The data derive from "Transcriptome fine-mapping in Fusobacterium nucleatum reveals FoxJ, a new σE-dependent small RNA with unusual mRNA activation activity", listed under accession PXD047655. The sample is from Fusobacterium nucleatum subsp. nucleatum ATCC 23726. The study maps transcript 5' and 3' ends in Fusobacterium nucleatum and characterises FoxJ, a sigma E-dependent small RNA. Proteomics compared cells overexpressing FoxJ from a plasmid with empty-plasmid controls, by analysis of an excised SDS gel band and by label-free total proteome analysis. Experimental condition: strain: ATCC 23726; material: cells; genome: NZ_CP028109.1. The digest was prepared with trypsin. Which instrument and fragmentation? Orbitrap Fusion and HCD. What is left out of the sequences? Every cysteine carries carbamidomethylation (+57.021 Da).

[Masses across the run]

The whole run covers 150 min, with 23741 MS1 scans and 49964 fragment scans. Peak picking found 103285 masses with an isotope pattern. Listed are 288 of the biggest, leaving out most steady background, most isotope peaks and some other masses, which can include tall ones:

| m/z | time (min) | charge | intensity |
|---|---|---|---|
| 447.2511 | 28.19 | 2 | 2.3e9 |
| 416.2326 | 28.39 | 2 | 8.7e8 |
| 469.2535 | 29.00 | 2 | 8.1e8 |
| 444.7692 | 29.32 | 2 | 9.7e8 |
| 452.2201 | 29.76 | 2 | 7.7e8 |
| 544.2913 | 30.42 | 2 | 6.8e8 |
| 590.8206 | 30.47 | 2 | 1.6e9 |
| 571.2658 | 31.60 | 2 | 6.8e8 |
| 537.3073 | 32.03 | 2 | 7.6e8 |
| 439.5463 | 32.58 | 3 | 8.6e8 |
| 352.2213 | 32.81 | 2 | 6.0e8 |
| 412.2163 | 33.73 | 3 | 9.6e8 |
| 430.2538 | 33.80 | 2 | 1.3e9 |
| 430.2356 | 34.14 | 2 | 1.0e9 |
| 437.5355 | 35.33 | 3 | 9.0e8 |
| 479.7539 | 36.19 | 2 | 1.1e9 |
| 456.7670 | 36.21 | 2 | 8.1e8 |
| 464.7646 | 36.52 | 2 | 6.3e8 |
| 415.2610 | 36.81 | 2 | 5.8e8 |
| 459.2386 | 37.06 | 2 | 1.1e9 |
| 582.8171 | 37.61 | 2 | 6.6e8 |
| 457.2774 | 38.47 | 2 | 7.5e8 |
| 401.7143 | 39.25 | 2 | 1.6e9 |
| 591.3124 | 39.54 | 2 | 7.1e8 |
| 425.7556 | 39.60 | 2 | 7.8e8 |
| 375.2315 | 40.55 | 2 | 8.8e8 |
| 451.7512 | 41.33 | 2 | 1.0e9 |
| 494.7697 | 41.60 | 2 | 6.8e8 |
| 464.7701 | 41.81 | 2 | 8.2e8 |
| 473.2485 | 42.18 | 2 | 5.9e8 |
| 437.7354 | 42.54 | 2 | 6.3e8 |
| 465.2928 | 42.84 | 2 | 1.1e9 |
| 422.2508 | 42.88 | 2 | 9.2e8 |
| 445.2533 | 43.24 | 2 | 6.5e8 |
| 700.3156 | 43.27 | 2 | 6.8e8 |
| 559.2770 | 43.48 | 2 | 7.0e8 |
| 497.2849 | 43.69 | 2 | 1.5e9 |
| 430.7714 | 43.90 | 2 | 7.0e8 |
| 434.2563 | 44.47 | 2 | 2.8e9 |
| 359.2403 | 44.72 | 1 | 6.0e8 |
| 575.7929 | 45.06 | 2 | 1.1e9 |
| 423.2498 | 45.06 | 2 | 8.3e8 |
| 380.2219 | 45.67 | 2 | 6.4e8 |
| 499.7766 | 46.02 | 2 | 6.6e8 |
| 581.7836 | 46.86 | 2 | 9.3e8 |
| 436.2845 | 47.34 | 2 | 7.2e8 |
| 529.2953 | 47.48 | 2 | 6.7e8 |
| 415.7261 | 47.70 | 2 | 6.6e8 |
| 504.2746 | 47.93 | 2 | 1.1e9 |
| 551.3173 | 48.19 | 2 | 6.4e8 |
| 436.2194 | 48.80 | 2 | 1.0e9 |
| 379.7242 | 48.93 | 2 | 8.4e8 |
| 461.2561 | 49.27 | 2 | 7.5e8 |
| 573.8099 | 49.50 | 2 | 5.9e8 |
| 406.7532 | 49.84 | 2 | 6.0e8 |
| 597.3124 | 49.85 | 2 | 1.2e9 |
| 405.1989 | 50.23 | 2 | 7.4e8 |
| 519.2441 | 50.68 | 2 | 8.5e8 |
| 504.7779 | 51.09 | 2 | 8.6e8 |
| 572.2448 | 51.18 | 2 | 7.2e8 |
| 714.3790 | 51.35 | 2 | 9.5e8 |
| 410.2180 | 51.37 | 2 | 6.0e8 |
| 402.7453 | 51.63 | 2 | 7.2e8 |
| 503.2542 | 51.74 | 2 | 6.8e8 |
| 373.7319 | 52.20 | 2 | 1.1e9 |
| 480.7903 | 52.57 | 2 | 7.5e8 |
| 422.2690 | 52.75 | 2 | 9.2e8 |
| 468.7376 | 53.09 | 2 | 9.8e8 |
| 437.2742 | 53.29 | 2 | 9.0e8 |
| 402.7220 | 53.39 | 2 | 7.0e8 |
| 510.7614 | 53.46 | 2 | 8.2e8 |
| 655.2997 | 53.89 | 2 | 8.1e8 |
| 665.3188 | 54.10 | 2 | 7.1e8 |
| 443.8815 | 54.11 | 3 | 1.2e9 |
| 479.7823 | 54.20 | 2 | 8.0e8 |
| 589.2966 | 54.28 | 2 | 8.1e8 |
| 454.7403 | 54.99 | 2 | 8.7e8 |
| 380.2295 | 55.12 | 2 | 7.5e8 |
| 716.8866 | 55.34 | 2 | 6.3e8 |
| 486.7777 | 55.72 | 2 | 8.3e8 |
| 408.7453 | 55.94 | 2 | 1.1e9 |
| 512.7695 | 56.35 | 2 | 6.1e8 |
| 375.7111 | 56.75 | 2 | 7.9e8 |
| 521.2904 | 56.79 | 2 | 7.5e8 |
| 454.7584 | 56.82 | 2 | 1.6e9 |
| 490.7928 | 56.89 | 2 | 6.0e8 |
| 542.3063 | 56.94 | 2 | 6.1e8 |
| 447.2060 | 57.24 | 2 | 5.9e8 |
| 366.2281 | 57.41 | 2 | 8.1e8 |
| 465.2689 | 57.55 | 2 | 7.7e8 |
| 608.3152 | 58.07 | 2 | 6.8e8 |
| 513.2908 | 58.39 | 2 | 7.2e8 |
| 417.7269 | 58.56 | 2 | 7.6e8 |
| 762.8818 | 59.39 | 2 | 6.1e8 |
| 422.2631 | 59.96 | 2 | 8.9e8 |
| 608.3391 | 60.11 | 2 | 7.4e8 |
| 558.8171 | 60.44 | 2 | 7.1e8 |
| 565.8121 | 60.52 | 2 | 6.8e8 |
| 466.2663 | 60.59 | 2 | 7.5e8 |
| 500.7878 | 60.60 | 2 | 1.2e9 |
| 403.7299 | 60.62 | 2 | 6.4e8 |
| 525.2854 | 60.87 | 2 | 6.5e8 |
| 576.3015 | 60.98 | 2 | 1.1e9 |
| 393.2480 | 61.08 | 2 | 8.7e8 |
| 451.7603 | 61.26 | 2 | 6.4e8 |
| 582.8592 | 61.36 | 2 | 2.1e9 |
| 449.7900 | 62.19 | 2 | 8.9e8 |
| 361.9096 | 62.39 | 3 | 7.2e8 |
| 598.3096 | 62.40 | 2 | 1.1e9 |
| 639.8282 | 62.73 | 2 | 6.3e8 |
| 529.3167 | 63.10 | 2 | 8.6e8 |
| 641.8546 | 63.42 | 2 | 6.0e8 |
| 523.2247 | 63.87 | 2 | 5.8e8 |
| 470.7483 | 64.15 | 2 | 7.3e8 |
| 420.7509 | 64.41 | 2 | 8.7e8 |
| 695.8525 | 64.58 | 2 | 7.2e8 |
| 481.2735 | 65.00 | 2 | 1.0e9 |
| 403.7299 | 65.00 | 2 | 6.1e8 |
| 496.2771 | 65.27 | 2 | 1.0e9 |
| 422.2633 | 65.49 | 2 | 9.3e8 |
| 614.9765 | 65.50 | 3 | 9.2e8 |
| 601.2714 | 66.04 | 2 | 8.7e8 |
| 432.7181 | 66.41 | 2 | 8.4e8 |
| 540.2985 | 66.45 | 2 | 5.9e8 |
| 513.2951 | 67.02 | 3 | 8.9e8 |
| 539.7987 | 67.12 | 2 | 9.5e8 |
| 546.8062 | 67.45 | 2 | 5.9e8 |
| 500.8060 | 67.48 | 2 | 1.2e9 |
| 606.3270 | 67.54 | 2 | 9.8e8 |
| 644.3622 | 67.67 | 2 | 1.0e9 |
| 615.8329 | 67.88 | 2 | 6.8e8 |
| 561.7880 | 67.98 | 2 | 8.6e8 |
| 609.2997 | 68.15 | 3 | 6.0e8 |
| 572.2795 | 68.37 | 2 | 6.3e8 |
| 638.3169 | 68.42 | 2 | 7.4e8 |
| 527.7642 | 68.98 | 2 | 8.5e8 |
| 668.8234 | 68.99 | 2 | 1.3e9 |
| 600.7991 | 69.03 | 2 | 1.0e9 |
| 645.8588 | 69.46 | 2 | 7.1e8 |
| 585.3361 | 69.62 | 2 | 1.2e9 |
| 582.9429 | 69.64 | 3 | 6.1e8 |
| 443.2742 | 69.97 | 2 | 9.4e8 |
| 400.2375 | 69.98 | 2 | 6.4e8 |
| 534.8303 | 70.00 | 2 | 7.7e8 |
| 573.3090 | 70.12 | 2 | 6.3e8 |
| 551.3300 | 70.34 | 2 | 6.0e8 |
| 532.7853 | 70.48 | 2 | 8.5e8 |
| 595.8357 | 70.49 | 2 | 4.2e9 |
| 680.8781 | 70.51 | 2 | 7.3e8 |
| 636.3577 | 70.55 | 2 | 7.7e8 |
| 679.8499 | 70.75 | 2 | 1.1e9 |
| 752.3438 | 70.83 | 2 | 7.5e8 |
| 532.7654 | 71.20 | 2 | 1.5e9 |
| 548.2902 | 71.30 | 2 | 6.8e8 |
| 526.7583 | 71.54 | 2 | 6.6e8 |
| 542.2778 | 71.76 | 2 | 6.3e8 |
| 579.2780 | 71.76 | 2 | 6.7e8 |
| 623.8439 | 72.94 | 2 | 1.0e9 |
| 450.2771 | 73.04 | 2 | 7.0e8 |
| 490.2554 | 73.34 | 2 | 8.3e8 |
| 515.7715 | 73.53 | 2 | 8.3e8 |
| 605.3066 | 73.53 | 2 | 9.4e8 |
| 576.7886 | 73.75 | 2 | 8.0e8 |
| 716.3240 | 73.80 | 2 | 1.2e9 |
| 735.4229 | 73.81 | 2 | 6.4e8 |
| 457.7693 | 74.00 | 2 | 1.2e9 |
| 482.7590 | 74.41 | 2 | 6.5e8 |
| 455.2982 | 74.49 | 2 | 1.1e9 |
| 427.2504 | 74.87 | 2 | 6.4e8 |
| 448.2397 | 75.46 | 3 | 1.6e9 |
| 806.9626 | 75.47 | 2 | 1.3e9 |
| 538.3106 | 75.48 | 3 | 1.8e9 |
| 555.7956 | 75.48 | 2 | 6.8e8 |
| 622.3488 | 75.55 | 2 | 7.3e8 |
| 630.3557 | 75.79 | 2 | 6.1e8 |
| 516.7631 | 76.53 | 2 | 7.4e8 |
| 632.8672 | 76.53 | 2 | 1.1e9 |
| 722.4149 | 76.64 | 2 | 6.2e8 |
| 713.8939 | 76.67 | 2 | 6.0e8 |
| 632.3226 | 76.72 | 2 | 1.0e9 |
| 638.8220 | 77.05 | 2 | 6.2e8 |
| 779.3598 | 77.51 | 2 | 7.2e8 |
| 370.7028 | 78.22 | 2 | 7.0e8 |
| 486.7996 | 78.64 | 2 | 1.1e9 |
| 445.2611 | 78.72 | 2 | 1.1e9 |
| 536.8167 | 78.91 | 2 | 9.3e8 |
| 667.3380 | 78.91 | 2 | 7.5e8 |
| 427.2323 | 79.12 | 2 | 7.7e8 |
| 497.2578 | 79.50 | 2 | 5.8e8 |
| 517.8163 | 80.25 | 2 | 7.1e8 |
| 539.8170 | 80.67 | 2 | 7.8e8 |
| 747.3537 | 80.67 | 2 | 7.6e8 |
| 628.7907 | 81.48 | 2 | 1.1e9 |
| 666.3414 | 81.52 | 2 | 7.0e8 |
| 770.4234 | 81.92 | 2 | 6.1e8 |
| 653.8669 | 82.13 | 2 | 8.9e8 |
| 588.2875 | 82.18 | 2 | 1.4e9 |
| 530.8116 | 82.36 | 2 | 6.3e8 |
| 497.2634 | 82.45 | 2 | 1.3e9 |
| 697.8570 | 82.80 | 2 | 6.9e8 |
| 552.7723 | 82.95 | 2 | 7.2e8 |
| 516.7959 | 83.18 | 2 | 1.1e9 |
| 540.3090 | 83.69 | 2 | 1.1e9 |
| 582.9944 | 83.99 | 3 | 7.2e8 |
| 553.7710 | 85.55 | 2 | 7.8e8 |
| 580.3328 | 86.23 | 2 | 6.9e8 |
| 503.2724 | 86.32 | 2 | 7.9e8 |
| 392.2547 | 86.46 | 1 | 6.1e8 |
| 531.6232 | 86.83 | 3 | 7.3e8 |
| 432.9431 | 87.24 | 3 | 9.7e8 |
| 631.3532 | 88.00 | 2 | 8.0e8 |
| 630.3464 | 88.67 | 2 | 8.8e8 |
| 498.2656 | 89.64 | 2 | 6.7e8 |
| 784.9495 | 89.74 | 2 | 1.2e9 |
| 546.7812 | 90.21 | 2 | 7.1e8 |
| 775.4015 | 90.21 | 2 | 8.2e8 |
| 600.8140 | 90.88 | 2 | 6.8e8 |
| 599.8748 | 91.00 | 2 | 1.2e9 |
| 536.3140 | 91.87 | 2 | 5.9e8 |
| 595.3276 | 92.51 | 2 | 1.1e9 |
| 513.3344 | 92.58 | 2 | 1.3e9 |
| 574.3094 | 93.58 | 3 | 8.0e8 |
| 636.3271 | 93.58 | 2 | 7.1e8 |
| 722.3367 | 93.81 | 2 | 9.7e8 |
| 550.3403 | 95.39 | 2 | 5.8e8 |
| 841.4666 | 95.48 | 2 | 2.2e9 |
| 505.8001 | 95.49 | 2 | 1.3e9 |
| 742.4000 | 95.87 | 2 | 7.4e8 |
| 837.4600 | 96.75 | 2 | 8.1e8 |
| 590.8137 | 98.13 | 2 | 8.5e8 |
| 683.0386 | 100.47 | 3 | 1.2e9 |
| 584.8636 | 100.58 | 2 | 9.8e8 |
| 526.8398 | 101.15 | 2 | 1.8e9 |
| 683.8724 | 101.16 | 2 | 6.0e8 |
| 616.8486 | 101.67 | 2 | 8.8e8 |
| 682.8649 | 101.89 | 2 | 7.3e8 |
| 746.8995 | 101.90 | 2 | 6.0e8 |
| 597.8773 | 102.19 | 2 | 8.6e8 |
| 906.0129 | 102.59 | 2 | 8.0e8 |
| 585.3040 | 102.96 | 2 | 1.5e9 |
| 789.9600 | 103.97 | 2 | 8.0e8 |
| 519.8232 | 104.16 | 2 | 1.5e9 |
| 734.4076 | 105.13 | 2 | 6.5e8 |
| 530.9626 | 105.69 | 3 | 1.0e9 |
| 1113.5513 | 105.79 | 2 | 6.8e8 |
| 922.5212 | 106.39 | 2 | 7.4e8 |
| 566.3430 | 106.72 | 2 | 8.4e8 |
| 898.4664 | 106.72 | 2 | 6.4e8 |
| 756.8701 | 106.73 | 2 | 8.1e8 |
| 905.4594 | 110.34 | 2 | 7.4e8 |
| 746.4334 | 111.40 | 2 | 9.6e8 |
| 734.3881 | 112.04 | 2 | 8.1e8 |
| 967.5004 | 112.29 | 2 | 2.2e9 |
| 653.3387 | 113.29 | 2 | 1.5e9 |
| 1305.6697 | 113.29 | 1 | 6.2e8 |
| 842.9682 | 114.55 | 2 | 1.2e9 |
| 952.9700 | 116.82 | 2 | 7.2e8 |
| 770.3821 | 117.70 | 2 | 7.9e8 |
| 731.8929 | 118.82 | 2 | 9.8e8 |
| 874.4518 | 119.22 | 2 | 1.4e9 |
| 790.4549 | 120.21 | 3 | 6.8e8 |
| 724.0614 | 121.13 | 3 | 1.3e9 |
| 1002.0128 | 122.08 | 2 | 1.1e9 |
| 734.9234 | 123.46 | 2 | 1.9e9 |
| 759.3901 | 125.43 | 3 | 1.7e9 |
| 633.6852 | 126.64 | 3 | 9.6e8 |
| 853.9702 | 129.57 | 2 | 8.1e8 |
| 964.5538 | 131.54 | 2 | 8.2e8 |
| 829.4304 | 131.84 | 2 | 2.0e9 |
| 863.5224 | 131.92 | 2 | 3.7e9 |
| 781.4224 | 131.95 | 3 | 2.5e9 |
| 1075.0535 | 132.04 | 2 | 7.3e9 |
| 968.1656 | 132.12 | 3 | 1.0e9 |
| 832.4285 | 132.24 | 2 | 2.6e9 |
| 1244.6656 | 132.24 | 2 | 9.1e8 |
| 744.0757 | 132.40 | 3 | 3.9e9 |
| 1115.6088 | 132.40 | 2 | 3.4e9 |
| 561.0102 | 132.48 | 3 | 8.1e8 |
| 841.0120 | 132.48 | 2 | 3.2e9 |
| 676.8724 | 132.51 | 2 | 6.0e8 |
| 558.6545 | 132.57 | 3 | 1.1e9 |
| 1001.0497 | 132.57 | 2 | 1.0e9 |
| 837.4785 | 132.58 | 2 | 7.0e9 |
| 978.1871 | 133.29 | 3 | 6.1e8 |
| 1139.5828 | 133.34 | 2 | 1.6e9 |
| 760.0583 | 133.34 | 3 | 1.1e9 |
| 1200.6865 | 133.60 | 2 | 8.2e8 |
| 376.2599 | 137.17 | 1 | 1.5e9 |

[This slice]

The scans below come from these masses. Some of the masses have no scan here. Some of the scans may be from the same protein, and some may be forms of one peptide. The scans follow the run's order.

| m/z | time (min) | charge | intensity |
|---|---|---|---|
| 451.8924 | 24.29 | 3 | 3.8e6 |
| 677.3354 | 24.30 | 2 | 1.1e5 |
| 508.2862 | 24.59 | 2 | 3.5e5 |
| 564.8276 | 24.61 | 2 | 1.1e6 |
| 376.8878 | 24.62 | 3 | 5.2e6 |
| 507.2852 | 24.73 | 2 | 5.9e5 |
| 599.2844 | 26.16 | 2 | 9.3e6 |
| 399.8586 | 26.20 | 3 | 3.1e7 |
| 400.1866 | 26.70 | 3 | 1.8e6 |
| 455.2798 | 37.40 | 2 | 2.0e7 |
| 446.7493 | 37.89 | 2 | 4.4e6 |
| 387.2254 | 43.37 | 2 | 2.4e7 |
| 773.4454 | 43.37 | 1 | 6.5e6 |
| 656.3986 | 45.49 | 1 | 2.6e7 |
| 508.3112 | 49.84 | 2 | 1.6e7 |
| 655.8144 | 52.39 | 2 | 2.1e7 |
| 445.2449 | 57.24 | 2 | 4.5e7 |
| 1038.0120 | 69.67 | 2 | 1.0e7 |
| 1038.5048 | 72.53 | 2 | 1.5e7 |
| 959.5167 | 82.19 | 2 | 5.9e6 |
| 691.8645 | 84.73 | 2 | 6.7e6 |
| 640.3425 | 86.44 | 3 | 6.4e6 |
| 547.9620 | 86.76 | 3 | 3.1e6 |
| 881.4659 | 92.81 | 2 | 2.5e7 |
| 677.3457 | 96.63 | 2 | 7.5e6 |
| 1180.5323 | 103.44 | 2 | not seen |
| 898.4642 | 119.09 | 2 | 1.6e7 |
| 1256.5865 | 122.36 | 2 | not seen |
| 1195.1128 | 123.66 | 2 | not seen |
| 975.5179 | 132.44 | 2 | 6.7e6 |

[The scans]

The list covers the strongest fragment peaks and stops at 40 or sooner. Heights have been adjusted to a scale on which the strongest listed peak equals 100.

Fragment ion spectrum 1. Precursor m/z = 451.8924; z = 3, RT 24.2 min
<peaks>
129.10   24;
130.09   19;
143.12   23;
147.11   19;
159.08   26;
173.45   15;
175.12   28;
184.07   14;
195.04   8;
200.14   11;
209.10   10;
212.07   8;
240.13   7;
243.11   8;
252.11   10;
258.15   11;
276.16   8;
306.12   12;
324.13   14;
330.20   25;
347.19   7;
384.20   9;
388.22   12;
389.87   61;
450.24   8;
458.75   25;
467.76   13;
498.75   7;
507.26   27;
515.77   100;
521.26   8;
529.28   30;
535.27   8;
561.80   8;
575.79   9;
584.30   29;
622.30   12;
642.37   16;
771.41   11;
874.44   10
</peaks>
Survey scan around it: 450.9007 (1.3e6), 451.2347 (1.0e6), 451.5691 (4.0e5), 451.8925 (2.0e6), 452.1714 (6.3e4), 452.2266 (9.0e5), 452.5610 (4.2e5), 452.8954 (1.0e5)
Call: DAHNQELSQRR, probability 0.99
Protein: OmpA family protein (pdsO, D5REW7)
Ion assignments: 159.08 a2+ | 175.12 y1+ | 209.10 int(AH) | 243.11 int(NQ) | 252.11 int(HN) | 306.12 b3-H2O+ | 324.13 b3+ | 330.20 y5++ | 389.87 y9+++ | 450.24 y7-NH3++ | 458.75 y7++ | 507.26 y8-NH3++ | 515.77 y8++ | 529.28 y4-NH3+ | 575.79 y9-NH3++ | 584.30 y9++ | 642.37 y5-NH3+ | 771.41 y6-NH3+

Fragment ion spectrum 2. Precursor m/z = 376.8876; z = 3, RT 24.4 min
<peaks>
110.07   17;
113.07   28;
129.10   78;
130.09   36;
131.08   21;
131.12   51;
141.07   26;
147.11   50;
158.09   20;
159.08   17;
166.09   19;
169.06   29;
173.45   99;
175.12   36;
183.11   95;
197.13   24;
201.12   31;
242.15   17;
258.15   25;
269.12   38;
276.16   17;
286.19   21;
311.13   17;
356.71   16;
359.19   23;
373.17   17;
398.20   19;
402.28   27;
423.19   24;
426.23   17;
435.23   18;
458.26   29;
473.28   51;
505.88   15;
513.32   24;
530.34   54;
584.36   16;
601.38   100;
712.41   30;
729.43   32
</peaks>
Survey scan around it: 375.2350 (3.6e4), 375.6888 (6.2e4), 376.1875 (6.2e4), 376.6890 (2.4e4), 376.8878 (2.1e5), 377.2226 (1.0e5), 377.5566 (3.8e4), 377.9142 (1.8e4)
Call: LQGTQAQVRK, probability 0.99
Protein: OmpA family protein (pdsO, D5REW7)
Ion assignments: 129.10 y1-H2O+ | 130.09 y1-NH3+ | 147.11 y1+ | 242.15 b2+ | 286.19 y2-NH3+ | 356.71 y6-NH3++ | 402.28 y3+ | 513.32 y4-NH3+ | 530.34 y4+ | 584.36 y5-NH3+ | 601.38 y5+ | 712.41 y6-NH3+ | 729.43 y6+

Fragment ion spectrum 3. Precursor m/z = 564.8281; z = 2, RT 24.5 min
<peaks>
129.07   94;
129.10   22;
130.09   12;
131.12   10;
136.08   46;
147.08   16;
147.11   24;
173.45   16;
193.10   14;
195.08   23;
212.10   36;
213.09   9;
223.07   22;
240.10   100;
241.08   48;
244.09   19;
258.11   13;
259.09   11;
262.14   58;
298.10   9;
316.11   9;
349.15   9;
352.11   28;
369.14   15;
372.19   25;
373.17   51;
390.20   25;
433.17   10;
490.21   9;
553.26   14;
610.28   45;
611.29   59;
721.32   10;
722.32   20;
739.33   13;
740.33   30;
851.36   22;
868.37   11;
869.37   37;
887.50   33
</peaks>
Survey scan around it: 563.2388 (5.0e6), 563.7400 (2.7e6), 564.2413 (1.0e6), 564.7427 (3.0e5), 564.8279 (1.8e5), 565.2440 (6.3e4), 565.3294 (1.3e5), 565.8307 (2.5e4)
Call: LQGTQAQVRK, probability 0.60; alternatively GALQDKNVRK, probability 0.10; alternatively none of these, probability 0.30
Another sequence also explains some of the peaks.
Protein: OmpA family protein (pdsO, D5REW7), if the peptide is right
Ion assignments for the leading candidate: 129.10 y1-H2O+ | 130.09 y1-NH3+ | 147.11 y1+ | 887.50 y8+

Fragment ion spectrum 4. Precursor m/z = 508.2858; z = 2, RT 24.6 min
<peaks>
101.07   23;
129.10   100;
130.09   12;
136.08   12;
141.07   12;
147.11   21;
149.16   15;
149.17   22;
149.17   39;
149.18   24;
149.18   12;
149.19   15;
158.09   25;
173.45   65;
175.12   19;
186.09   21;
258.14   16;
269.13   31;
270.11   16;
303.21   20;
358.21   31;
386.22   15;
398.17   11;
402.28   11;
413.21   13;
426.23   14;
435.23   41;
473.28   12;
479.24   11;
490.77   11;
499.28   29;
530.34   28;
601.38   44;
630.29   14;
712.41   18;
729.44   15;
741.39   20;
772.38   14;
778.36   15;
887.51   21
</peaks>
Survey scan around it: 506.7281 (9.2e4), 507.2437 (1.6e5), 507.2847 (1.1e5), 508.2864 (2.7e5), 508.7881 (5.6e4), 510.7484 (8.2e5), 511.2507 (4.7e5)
Compared with scan 2, the neutral mass is about 113.08 Da lighter. The two peak together, so the shorter may have broken off the longer in the ion source. Recurring here: scan 2's y1+, y3+, y4+, y5+ and y6+.
Call: QGTQAQVRK, probability 0.99
Protein: OmpA family protein (pdsO, D5REW7)
Ion assignments: 101.07 a1+ | 129.10 y1-H2O+ | 130.09 y1-NH3+ | 147.11 y1+ | 158.09 a2+ | 186.09 b2+ | 269.13 b3-H2O+ | 270.11 b3-NH3+ | 303.21 y2+ | 398.17 b4-NH3+ | 402.28 y3+ | 426.23 b8-H2O++ | 435.23 b8++ | 499.28 precursor-H2O++ | 530.34 y4+ | 601.38 y5+ | 712.41 y6-NH3+ | 729.44 y6+ | 887.51 y8+

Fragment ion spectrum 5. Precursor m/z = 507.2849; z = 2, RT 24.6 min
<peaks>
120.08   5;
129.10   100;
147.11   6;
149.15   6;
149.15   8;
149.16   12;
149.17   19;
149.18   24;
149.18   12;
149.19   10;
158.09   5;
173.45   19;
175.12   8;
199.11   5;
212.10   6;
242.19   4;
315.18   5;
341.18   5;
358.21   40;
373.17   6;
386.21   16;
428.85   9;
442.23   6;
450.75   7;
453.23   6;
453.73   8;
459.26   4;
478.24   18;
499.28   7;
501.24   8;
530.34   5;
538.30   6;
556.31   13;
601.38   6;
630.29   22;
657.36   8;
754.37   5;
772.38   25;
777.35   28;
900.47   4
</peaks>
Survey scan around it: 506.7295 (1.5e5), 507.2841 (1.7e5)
Call: LKDTPTPNK, probability 0.99
Protein: Pyruvate formate-lyase-activating enzyme (pflA, D5RDZ8)
Ion assignments: 129.10 y1-H2O+ | 147.11 y1+ | 242.19 b2+ | 341.18 y3-NH3+ | 358.21 y3+ | 442.23 y4-NH3+ | 450.75 y8++ | 459.26 y4+ | 556.31 y5+ | 657.36 y6+ | 754.37 y7-H2O+ | 772.38 y7+ | 900.47 y8+

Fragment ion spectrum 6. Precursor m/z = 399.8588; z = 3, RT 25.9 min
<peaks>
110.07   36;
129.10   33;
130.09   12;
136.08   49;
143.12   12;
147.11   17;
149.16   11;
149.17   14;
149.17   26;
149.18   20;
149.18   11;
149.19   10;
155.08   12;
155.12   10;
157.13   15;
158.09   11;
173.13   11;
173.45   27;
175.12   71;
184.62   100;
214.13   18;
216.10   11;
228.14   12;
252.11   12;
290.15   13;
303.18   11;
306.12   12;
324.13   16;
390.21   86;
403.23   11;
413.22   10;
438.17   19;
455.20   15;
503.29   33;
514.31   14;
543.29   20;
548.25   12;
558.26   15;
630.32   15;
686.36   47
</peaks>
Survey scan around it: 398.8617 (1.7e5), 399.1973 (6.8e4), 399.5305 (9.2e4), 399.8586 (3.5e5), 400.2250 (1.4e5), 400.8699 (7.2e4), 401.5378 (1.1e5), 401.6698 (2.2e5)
Call: DAHNQELSQR, probability 0.99
Protein: OmpA family protein (pdsO, D5REW7)
Ion assignments: 110.07 imm H | 158.09 y1-NH3+ | 175.12 y1+ | 303.18 y2+ | 306.12 b3-H2O+ | 324.13 b3+ | 390.21 y3+ | 438.17 b4+ | 503.29 y4+

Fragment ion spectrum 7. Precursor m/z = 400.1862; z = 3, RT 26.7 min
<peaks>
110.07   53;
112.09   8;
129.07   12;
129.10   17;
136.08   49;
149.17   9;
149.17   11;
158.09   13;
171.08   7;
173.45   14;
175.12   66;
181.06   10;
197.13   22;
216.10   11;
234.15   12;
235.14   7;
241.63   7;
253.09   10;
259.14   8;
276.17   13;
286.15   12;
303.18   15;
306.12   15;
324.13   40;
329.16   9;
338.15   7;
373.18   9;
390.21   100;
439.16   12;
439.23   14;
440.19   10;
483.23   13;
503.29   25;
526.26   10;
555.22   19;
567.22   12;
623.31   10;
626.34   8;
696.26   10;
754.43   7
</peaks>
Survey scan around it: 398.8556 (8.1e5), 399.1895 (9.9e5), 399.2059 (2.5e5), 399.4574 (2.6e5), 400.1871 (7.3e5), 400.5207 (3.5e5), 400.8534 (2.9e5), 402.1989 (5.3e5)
Compared with scan 6, the neutral mass is about 0.98 Da heavier. Shared peaks include scan 6's b3+, y1+, y2+, y3+ and y4+. Shifted by that mass: scan 6's b4+ to 439.16.
Call: DAHN(deam)QELSQR, probability 0.98
Protein: OmpA family protein (pdsO, D5REW7)
Ion assignments: 110.07 imm H | 112.09 imm R-NH3 | 158.09 y1-NH3+ | 175.12 y1+ | 216.10 int(SQ) | 253.09 int(HN(deam)) | 286.15 y2-NH3+ | 303.18 y2+ | 306.12 b3-H2O+ | 324.13 b3+ | 373.18 y3-NH3+ | 390.21 y3+ | 439.16 b4+ | 503.29 y4+ | 567.22 b5+ | 696.26 b6+

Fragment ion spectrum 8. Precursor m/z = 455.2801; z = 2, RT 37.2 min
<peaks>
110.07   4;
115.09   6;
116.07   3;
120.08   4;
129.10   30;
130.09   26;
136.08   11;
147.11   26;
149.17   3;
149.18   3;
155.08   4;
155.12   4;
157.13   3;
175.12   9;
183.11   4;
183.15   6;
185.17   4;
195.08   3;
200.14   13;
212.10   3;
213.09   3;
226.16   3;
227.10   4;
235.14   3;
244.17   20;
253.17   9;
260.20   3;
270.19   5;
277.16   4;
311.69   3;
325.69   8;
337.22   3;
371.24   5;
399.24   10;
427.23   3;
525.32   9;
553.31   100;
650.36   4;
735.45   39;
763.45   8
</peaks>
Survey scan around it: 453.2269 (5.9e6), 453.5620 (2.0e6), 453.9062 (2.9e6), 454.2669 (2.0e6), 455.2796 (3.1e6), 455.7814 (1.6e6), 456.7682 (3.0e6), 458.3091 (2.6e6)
Call: LREPGPIK, probability 0.99
Protein: PTS system, glucose subfamily, IIA component (ptbA, D5REF6)
Ion assignments: 129.10 y1-H2O+ | 130.09 y1-NH3+ | 147.11 y1+ | 155.08 int(PG) | 227.10 int(EP) | 253.17 b2-NH3+ | 260.20 y2+ | 270.19 b2+ | 277.16 b5++ | 325.69 b6++ | 371.24 a3+ | 399.24 b3+ | 525.32 a5+ | 553.31 b5+ | 650.36 b6+ | 735.45 a7+ | 763.45 b7+

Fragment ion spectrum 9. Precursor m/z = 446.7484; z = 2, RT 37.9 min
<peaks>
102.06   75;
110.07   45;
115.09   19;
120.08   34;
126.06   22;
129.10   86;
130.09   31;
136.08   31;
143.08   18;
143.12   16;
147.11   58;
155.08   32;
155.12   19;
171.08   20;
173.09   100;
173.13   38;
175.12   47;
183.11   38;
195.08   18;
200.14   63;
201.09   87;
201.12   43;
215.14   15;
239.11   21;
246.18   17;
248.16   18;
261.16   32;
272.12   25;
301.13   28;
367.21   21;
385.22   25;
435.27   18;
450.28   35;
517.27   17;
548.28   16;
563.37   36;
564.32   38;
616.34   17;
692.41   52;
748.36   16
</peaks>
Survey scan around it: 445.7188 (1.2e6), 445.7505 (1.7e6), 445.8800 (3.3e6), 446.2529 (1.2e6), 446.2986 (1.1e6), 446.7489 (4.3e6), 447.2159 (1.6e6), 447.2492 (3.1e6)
Call: AEEIFRK, probability 0.99
Protein: Pyruvate formate-lyase-activating enzyme (pflA, D5RDZ8)
Ion assignments: 102.06 imm E | 120.08 imm F | 129.10 y1-H2O+ | 130.09 y1-NH3+ | 147.11 y1+ | 173.09 a2+ | 201.09 b2+ | 450.28 y3+ | 563.37 y4+ | 692.41 y5+

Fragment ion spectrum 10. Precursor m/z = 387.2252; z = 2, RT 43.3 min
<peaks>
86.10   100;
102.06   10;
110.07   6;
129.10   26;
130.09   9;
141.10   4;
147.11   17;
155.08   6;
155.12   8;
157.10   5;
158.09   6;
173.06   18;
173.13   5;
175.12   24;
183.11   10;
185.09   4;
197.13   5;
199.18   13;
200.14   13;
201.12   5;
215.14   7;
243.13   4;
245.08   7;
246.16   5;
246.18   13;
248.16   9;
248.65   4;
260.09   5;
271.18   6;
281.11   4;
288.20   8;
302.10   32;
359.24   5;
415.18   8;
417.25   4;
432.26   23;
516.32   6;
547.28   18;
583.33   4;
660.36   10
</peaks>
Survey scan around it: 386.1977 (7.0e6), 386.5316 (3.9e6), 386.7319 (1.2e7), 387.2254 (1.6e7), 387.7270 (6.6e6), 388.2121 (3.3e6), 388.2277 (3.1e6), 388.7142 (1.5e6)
Call: IGDEIVK, probability 0.95
Protein: PTS system, glucose subfamily, IIA component (ptbA, D5REF6)
Ion assignments: 86.10 imm L/I | 102.06 imm E | 129.10 y1-H2O+ | 130.09 y1-NH3+ | 147.11 y1+ | 246.18 y2+ | 302.10 int(GDE) | 415.18 b4+ | 660.36 y6+

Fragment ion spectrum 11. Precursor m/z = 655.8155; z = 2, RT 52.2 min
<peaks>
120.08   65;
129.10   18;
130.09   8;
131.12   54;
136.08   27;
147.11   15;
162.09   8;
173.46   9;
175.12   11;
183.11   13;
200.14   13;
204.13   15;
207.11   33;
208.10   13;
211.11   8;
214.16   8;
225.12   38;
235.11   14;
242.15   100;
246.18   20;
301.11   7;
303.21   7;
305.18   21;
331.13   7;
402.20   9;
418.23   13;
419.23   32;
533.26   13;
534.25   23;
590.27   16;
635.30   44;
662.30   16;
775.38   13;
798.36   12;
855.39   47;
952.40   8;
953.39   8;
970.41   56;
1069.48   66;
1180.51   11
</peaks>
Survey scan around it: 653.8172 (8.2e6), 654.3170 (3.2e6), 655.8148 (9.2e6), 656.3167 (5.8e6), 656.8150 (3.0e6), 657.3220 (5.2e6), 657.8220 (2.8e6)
Call: IQVN(deam)GYTDNTGK, probability 0.99
Protein: OmpA family protein (pdsO, D5REW7)
Ion assignments: 129.10 y1-H2O+ | 130.09 y1-NH3+ | 136.08 imm Y | 147.11 y1+ | 204.13 y2+ | 214.16 a2+ | 225.12 b2-NH3+ | 242.15 b2+ | 305.18 y3+ | 331.13 int(TDN) | 402.20 y4-NH3+ | 419.23 y4+ | 534.25 y5+ | 590.27 y11-H2O++ | 635.30 y6+ | 798.36 y7+ | 855.39 y8+ | 952.40 y9-H2O+ | 953.39 y9-NH3+ | 970.41 y9+ | 1069.48 y10+ | 1180.51 y11-NH3+

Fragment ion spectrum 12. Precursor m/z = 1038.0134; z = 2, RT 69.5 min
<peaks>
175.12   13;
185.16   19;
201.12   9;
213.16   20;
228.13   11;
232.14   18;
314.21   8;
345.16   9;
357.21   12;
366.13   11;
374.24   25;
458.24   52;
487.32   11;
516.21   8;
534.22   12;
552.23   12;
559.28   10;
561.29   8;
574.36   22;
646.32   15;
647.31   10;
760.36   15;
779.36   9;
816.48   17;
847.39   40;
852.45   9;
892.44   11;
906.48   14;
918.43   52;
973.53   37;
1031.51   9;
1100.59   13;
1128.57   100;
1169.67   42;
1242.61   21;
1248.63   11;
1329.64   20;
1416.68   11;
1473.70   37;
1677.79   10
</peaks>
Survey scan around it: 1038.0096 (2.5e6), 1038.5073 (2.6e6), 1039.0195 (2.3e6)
Call: IVANGFGSSNPIASNSTPEGR, probability 0.99
Protein: OmpA family protein (pdsO, D5REW7)
Ion assignments: 175.12 y1+ | 185.16 a2+ | 213.16 b2+ | 232.14 y2+ | 458.24 y4+ | 559.28 y5+ | 646.32 y6+ | 760.36 y7+ | 847.39 y8+ | 918.43 y9+ | 1031.51 y10+ | 1128.57 y11+ | 1242.61 y12+ | 1329.64 y13+ | 1416.68 y14+ | 1473.70 y15+ | 1677.79 y17+

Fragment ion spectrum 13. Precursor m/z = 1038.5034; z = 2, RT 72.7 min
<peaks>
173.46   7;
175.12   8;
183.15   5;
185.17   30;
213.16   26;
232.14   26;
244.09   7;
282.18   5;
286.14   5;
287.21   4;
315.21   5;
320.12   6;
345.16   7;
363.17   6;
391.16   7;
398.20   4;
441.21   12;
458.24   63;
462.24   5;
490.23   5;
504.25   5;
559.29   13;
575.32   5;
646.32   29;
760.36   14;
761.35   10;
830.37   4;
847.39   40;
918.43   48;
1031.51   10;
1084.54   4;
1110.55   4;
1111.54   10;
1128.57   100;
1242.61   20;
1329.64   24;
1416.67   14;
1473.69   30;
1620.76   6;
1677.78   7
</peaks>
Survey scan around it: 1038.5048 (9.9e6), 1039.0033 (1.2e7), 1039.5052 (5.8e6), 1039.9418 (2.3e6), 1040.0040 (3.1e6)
Against scan 12, this peptide measures about 0.98 Da heavier. Shared peaks include scan 12's y9+, y10+, y11+, y12+, y13+, y14+, y15+ and y17+.
Call: IVAN(deam)GFGSSNPIASNSTPEGR, probability 0.95
Protein: OmpA family protein (pdsO, D5REW7)
Ion assignments: 175.12 y1+ | 185.17 a2+ | 213.16 b2+ | 232.14 y2+ | 244.09 int(AN(deam)G) | 282.18 int(PIA) | 286.14 int(VAN(deam)) | 320.12 int(N(deam)GF) | 391.16 int(AN(deam)GF) | 441.21 y4-NH3+ | 458.24 y4+ | 559.29 y5+ | 646.32 y6+ | 760.36 y7+ | 830.37 y8-NH3+ | 847.39 y8+ | 918.43 y9+ | 1031.51 y10+ | 1110.55 y11-H2O+ | 1111.54 y11-NH3+ | 1128.57 y11+ | 1242.61 y12+ | 1329.64 y13+ | 1416.67 y14+ | 1473.69 y15+ | 1620.76 y16+ | 1677.78 y17+

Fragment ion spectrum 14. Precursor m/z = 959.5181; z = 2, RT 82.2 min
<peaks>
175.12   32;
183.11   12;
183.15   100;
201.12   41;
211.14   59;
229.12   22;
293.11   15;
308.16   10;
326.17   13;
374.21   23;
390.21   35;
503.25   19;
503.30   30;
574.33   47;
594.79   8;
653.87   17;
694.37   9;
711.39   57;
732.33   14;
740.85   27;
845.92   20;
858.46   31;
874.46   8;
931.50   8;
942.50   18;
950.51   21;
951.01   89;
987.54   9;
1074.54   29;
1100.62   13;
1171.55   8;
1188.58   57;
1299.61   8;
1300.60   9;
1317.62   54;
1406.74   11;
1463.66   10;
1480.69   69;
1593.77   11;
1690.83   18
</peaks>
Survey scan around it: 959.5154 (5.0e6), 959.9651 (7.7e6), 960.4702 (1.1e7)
Call: RANAVAQYLIAQGVSSNR, probability 0.90
Protein: OmpA family protein (pdsO, D5REW7)
Ion assignments: 175.12 y1+ | 694.37 b7-NH3+ | 711.39 b7+ | 874.46 b8+ | 931.50 y9+ | 950.51 precursor-H2O++ | 951.01 precursor-NH3++ | 987.54 b9+ | 1100.62 b10+ | 1406.74 y13+
Likely co-fragmented peptide: EVPIYENDTFHALSQR, charge 2, m/z 959.97; its peaks: 229.12 b2+ | 326.17 b3+ | 390.21 y3+ | 503.30 y4+ | 574.33 y5+ | 858.46 y7+ | 1074.54 y9+ | 1188.58 y10+ | 1317.62 y11+ | 1480.69 y12+ | 1593.77 y13+ | 1690.83 y14+

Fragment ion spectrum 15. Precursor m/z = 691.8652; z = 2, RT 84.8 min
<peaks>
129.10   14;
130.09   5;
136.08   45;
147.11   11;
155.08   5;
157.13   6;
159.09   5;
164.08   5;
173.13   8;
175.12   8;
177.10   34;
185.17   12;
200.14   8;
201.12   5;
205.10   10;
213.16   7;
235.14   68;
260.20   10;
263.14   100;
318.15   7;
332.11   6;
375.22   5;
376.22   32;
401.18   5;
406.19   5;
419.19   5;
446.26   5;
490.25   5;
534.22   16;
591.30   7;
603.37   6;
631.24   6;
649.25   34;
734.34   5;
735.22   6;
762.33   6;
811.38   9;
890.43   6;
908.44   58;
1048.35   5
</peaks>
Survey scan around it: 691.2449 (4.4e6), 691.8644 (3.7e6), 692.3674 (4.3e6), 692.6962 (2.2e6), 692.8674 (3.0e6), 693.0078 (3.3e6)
Call: YVLVPGYTDDIK, probability 0.99
Protein: Pyruvate formate-lyase-activating enzyme (pflA, D5RDZ8)
Ion assignments: 129.10 y1-H2O+ | 130.09 y1-NH3+ | 136.08 imm Y | 147.11 y1+ | 155.08 int(PG) | 185.17 int(VL-CO) | 213.16 int(VL) | 235.14 a2+ | 260.20 y2+ | 263.14 b2+ | 318.15 int(PGY) | 332.11 int(TDD) | 375.22 y3+ | 376.22 b3+ | 406.19 y7++ | 419.19 int(PGYT) | 490.25 y4+ | 534.22 int(PGYTD) | 591.30 y5+ | 649.25 int(PGYTDD) | 811.38 y7+ | 890.43 y8-H2O+ | 908.44 y8+

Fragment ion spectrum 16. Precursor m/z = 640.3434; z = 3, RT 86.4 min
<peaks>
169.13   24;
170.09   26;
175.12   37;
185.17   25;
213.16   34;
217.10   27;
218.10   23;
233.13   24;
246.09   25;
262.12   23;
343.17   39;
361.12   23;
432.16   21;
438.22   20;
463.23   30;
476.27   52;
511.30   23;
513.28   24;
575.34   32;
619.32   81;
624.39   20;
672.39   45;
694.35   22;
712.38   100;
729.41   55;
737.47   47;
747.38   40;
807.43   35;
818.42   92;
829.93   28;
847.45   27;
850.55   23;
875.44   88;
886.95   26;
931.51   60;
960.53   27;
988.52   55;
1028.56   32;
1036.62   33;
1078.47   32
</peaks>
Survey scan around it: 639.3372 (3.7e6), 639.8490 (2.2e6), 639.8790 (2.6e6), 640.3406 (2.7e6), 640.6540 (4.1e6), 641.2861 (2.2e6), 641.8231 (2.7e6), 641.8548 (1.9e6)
Against scan 14, this peptide measures about 0.99 Da heavier. The peaks in common include scan 14's y1+ and y9+. Shifted by that mass: that scan's b7+ to 712.38, b8+ to 875.44, b9+ to 988.52.
Call: RAN(deam)AVAQYLIAQGVSSNR, probability 0.90
Protein: OmpA family protein (pdsO, D5REW7)
Ion assignments: 175.12 y1+ | 343.17 b3+ | 438.22 b8++ | 463.23 y4+ | 513.28 b5+ | 619.32 y6+ | 712.38 b7+ | 747.38 y7+ | 818.42 y8+ | 847.45 a8+ | 875.44 b8+ | 931.51 y9+ | 960.53 a9+ | 988.52 b9+

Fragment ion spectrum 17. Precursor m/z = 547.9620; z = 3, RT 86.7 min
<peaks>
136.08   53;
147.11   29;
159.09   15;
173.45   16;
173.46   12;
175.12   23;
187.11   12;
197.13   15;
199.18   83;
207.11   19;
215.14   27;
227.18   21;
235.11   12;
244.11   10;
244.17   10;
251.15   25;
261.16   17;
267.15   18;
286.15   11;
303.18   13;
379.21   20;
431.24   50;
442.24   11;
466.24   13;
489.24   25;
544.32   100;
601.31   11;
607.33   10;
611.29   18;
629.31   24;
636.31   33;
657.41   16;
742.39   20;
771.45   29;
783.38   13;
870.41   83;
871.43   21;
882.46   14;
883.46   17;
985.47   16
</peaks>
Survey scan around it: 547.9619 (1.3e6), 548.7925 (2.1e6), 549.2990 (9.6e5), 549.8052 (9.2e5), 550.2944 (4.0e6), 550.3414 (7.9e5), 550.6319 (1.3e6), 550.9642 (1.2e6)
Call: IHQSYLENILQQR, probability 0.99
Protein: Transcriptional regulator, TetR family (HMPREF0397_1677, D5REP2)
Ion assignments: 136.08 imm Y | 175.12 y1+ | 251.15 b2+ | 286.15 y2-NH3+ | 303.18 y2+ | 379.21 b3+ | 431.24 y3+ | 442.24 y7-NH3++ | 466.24 b4+ | 544.32 y4+ | 601.31 a5+ | 611.29 b5-H2O+ | 629.31 b5+ | 657.41 y5+ | 742.39 b6+ | 771.45 y6+ | 871.43 b7+ | 883.46 y7-NH3+ | 985.47 b8+
Likely co-fragmented peptide: LISFFGGNNK, charge 2, m/z 548.79; its peaks: 147.11 y1+ | 227.18 b2+ | 261.16 y2+ | 489.24 y5+ | 636.31 y6+ | 783.38 y7+ | 870.41 y8+

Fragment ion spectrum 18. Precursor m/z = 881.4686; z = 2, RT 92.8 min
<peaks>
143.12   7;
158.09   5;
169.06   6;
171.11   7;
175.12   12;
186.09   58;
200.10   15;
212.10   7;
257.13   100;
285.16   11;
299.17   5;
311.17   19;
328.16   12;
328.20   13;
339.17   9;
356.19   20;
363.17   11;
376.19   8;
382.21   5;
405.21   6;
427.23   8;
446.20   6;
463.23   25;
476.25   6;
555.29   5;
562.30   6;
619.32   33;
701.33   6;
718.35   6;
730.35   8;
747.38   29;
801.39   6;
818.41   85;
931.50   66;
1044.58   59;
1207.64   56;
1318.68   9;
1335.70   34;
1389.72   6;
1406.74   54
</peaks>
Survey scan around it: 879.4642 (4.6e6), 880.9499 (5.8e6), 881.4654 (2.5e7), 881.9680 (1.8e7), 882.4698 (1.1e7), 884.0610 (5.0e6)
Compared with scan 14, this peptide measures about 156.10 Da lighter. Shared peaks include scan 14's y1+, y9+ and y13+. Shifted by that mass: scan 14's b7+ to 555.29 (b6+ here), b8+ to 718.35 (b7+ here).
Call: ANAVAQYLIAQGVSSNR, probability 0.99
Protein: OmpA family protein (pdsO, D5REW7)
Ion assignments: 143.12 int(AV-CO) | 158.09 a2+ | 169.06 b2-NH3+ | 171.11 int(AV) | 175.12 y1+ | 186.09 b2+ | 200.10 int(AQ) | 257.13 b3+ | 285.16 int(NAV) | 299.17 int(VAQ) | 328.20 a4+ | 339.17 b4-NH3+ | 356.19 b4+ | 363.17 int(AQY) | 376.19 y3+ | 405.21 int(QYL) | 427.23 b5+ | 446.20 y4-NH3+ | 463.23 y4+ | 476.25 int(AQYL) | 555.29 b6+ | 562.30 y5+ | 619.32 y6+ | 701.33 b7-NH3+ | 718.35 b7+ | 730.35 y7-NH3+ | 747.38 y7+ | 801.39 y8-NH3+ | 818.41 y8+ | 931.50 y9+ | 1044.58 y10+ | 1207.64 y11+ | 1318.68 y12-NH3+ | 1335.70 y12+ | 1389.72 y13-NH3+ | 1406.74 y13+

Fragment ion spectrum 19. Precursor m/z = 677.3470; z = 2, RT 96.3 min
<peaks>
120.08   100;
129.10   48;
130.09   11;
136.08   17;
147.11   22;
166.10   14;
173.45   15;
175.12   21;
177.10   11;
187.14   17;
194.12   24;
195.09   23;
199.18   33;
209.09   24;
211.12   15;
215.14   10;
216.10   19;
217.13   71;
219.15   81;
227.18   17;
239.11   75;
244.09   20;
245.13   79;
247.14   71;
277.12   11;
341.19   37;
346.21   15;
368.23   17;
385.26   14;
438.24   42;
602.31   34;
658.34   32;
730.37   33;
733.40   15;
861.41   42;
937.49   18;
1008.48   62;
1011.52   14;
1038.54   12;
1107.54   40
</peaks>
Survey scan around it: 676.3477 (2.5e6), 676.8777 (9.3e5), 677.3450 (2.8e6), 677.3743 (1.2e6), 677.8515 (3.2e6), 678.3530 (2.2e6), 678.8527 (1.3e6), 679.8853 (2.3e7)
Call: FVVFMQGCPLR, probability 0.99
Protein: Pyruvate formate-lyase-activating enzyme (pflA, D5RDZ8)
Ion assignments: 120.08 imm F | 175.12 y1+ | 219.15 a2+ | 247.14 b2+ | 346.21 b3+ | 368.23 y3-NH3+ | 385.26 y3+ | 602.31 y5+ | 730.37 y6+ | 861.41 y7+ | 1008.48 y8+ | 1107.54 y9+

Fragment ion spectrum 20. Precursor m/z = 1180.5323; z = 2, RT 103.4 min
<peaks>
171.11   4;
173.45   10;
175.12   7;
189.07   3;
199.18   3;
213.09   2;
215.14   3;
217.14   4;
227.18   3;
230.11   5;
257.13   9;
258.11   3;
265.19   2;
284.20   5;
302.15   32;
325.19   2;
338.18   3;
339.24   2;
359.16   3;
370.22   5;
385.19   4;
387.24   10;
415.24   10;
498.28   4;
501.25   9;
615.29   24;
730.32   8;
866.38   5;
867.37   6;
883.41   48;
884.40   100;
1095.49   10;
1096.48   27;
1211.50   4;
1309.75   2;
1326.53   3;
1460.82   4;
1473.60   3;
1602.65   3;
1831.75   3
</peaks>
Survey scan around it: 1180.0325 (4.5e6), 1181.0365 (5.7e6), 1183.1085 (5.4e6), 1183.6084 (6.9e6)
Call: no peptide assigned
Part of the spectrum fits: IGMILTQEFDDPDPGNNYYR, charge 2, m/z 1179.53; its peaks: 171.11 b2+ | 175.12 y1+ | 302.15 b3+ | 338.18 y2+ | 415.24 b4+ | 501.25 y3+ | 615.29 y4+ | 883.41 y7+ | 1095.49 y9+

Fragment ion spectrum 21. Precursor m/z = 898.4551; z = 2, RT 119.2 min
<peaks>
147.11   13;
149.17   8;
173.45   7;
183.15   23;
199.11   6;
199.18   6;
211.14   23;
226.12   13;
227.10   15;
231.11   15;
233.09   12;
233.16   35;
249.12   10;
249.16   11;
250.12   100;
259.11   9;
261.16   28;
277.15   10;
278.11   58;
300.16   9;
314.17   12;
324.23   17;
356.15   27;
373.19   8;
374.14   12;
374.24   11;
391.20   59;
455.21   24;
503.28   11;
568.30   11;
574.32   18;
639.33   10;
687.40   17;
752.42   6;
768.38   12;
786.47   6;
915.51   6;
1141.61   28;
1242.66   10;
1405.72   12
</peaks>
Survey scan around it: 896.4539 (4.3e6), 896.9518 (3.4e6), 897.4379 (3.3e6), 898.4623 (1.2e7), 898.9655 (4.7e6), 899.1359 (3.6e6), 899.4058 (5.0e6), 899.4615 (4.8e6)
Call: NYIYTPEEVLAELNK, probability 0.90
Protein: Pyruvate formate-lyase-activating enzyme (pflA, D5RDZ8)
Ion assignments: 147.11 y1+ | 199.11 int(TP) | 227.10 int(PE) | 249.16 int(YI-CO) | 250.12 a2+ | 261.16 y2+ | 277.15 int(YI) | 278.11 b2+ | 314.17 int(LAE) | 356.15 int(PEE) | 373.19 b3-H2O+ | 374.24 y3+ | 391.20 b3+ | 455.21 int(PEEV) | 503.28 y4+ | 568.30 int(PEEVL) | 574.32 y5+ | 639.33 int(PEEVLA) | 687.40 y6+ | 786.47 y7+ | 915.51 y8+ | 1141.61 y10+ | 1242.66 y11+ | 1405.72 y12+

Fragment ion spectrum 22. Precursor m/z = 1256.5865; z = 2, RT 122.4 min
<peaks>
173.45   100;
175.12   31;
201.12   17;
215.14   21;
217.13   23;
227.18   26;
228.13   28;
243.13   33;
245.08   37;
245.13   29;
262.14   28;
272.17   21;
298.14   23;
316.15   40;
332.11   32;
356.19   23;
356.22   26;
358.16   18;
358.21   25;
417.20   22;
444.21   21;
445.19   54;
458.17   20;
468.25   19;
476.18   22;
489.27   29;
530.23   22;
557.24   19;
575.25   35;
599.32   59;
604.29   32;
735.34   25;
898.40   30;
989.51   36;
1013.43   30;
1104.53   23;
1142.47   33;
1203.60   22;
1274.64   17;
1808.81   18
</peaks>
Call: no peptide assigned

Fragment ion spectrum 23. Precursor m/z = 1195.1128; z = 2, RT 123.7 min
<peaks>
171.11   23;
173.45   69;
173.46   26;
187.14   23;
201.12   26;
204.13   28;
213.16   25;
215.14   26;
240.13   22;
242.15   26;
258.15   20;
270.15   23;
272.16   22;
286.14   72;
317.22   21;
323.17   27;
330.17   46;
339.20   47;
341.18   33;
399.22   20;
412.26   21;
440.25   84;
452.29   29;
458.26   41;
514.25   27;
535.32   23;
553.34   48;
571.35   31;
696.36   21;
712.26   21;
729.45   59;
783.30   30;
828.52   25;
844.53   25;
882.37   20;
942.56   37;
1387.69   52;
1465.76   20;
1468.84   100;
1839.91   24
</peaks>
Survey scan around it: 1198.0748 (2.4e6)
Call: no peptide assigned

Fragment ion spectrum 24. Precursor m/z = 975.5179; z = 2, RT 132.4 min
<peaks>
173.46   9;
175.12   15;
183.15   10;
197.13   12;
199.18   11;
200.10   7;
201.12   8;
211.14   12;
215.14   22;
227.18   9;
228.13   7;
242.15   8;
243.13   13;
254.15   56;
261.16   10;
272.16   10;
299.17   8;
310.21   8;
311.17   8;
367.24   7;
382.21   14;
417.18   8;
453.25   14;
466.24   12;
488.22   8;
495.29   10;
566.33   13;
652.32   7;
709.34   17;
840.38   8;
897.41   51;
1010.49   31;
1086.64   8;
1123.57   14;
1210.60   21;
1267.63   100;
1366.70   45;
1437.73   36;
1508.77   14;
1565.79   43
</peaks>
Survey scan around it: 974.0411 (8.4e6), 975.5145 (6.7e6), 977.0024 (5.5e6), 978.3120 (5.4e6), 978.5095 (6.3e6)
Call: GTLIGAAVGSLLGMGWGAYR, probability 0.99
Protein: OmpA family protein (pdsO, D5REW7)
Ion assignments: 175.12 y1+ | 197.13 int(TL-H2O) | 199.18 int(LI-CO) | 200.10 int(GAA) | 201.12 int(SL) | 215.14 int(TL) | 227.18 int(LI) | 228.13 int(AVG) | 242.15 int(IGA) | 254.15 b3-H2O+ | 272.16 b3+ | 299.17 int(GAAV) | 367.24 b4-H2O+ | 466.24 y4+ | 495.29 b6-H2O+ | 566.33 b7-H2O+ | 652.32 y5+ | 709.34 y6+ | 840.38 y7+ | 897.41 y8+ | 1010.49 y9+ | 1123.57 y10+ | 1210.60 y11+ | 1267.63 y12+ | 1366.70 y13+ | 1437.73 y14+ | 1508.77 y15+ | 1565.79 y16+

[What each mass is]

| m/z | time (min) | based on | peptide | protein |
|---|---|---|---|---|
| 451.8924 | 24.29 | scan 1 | DAHNQELSQRR | pdsO |
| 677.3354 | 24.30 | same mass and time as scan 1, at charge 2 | DAHNQELSQRR | pdsO |
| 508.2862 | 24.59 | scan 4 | QGTQAQVRK | pdsO |
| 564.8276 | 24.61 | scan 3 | LQGTQAQVRK (uncertain) | pdsO, if the peptide is right |
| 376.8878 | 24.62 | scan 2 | LQGTQAQVRK | pdsO |
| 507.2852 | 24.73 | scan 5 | LKDTPTPNK | pflA |
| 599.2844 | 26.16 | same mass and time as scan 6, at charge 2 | DAHNQELSQR | pdsO |
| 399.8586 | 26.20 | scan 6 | DAHNQELSQR | pdsO |
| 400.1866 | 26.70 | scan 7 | DAHN(deam)QELSQR | pdsO |
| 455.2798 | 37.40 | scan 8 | LREPGPIK | ptbA |
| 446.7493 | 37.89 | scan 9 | AEEIFRK | pflA |
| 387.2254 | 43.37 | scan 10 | IGDEIVK | ptbA |
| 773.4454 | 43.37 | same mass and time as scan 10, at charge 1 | IGDEIVK | ptbA |
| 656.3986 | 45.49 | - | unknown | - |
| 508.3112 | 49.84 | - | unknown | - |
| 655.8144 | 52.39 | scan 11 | IQVN(deam)GYTDNTGK | pdsO |
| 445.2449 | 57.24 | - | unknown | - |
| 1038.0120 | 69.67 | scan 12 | IVANGFGSSNPIASNSTPEGR | pdsO |
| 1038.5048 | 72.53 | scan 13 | IVAN(deam)GFGSSNPIASNSTPEGR | pdsO |
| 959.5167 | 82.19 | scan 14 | RANAVAQYLIAQGVSSNR | pdsO |
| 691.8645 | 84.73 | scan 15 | YVLVPGYTDDIK | pflA |
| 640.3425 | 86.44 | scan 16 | RAN(deam)AVAQYLIAQGVSSNR | pdsO |
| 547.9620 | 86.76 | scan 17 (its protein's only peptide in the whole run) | IHQSYLENILQQR | Transcriptional regulator, TetR family (D5REP2) (rests on one peptide) |
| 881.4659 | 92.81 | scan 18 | ANAVAQYLIAQGVSSNR | pdsO |
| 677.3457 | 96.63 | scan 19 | FVVFMQGCPLR | pflA |
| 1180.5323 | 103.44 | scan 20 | unknown | - |
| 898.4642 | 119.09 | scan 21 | NYIYTPEEVLAELNK | pflA |
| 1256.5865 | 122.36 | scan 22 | unknown | - |
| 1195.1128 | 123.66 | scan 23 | unknown | - |
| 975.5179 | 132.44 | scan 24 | GTLIGAAVGSLLGMGWGAYR | pdsO |

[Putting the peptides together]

- Scans 1, 2, 4, 6, 7, 11, 12, 13, 14, 16, 18 and 24: 9 peptides of OmpA family protein (pdsO, D5REW7). These scans cover residues 50-69, 80-89 and 134-194 of its 208 residues. Scan 3 may belong here too.
- Scans 5, 9, 15, 19 and 21: 5 peptides of Pyruvate formate-lyase-activating enzyme (pflA, D5RDZ8). These scans cover residues 21-31, 47-61, 162-173, 213-221 and 227-233 of its 243 residues.
- Scans 8 and 10: 2 peptides of PTS system, glucose subfamily, IIA component (ptbA, D5REF6). These scans cover residues 101-115 of its 164 residues.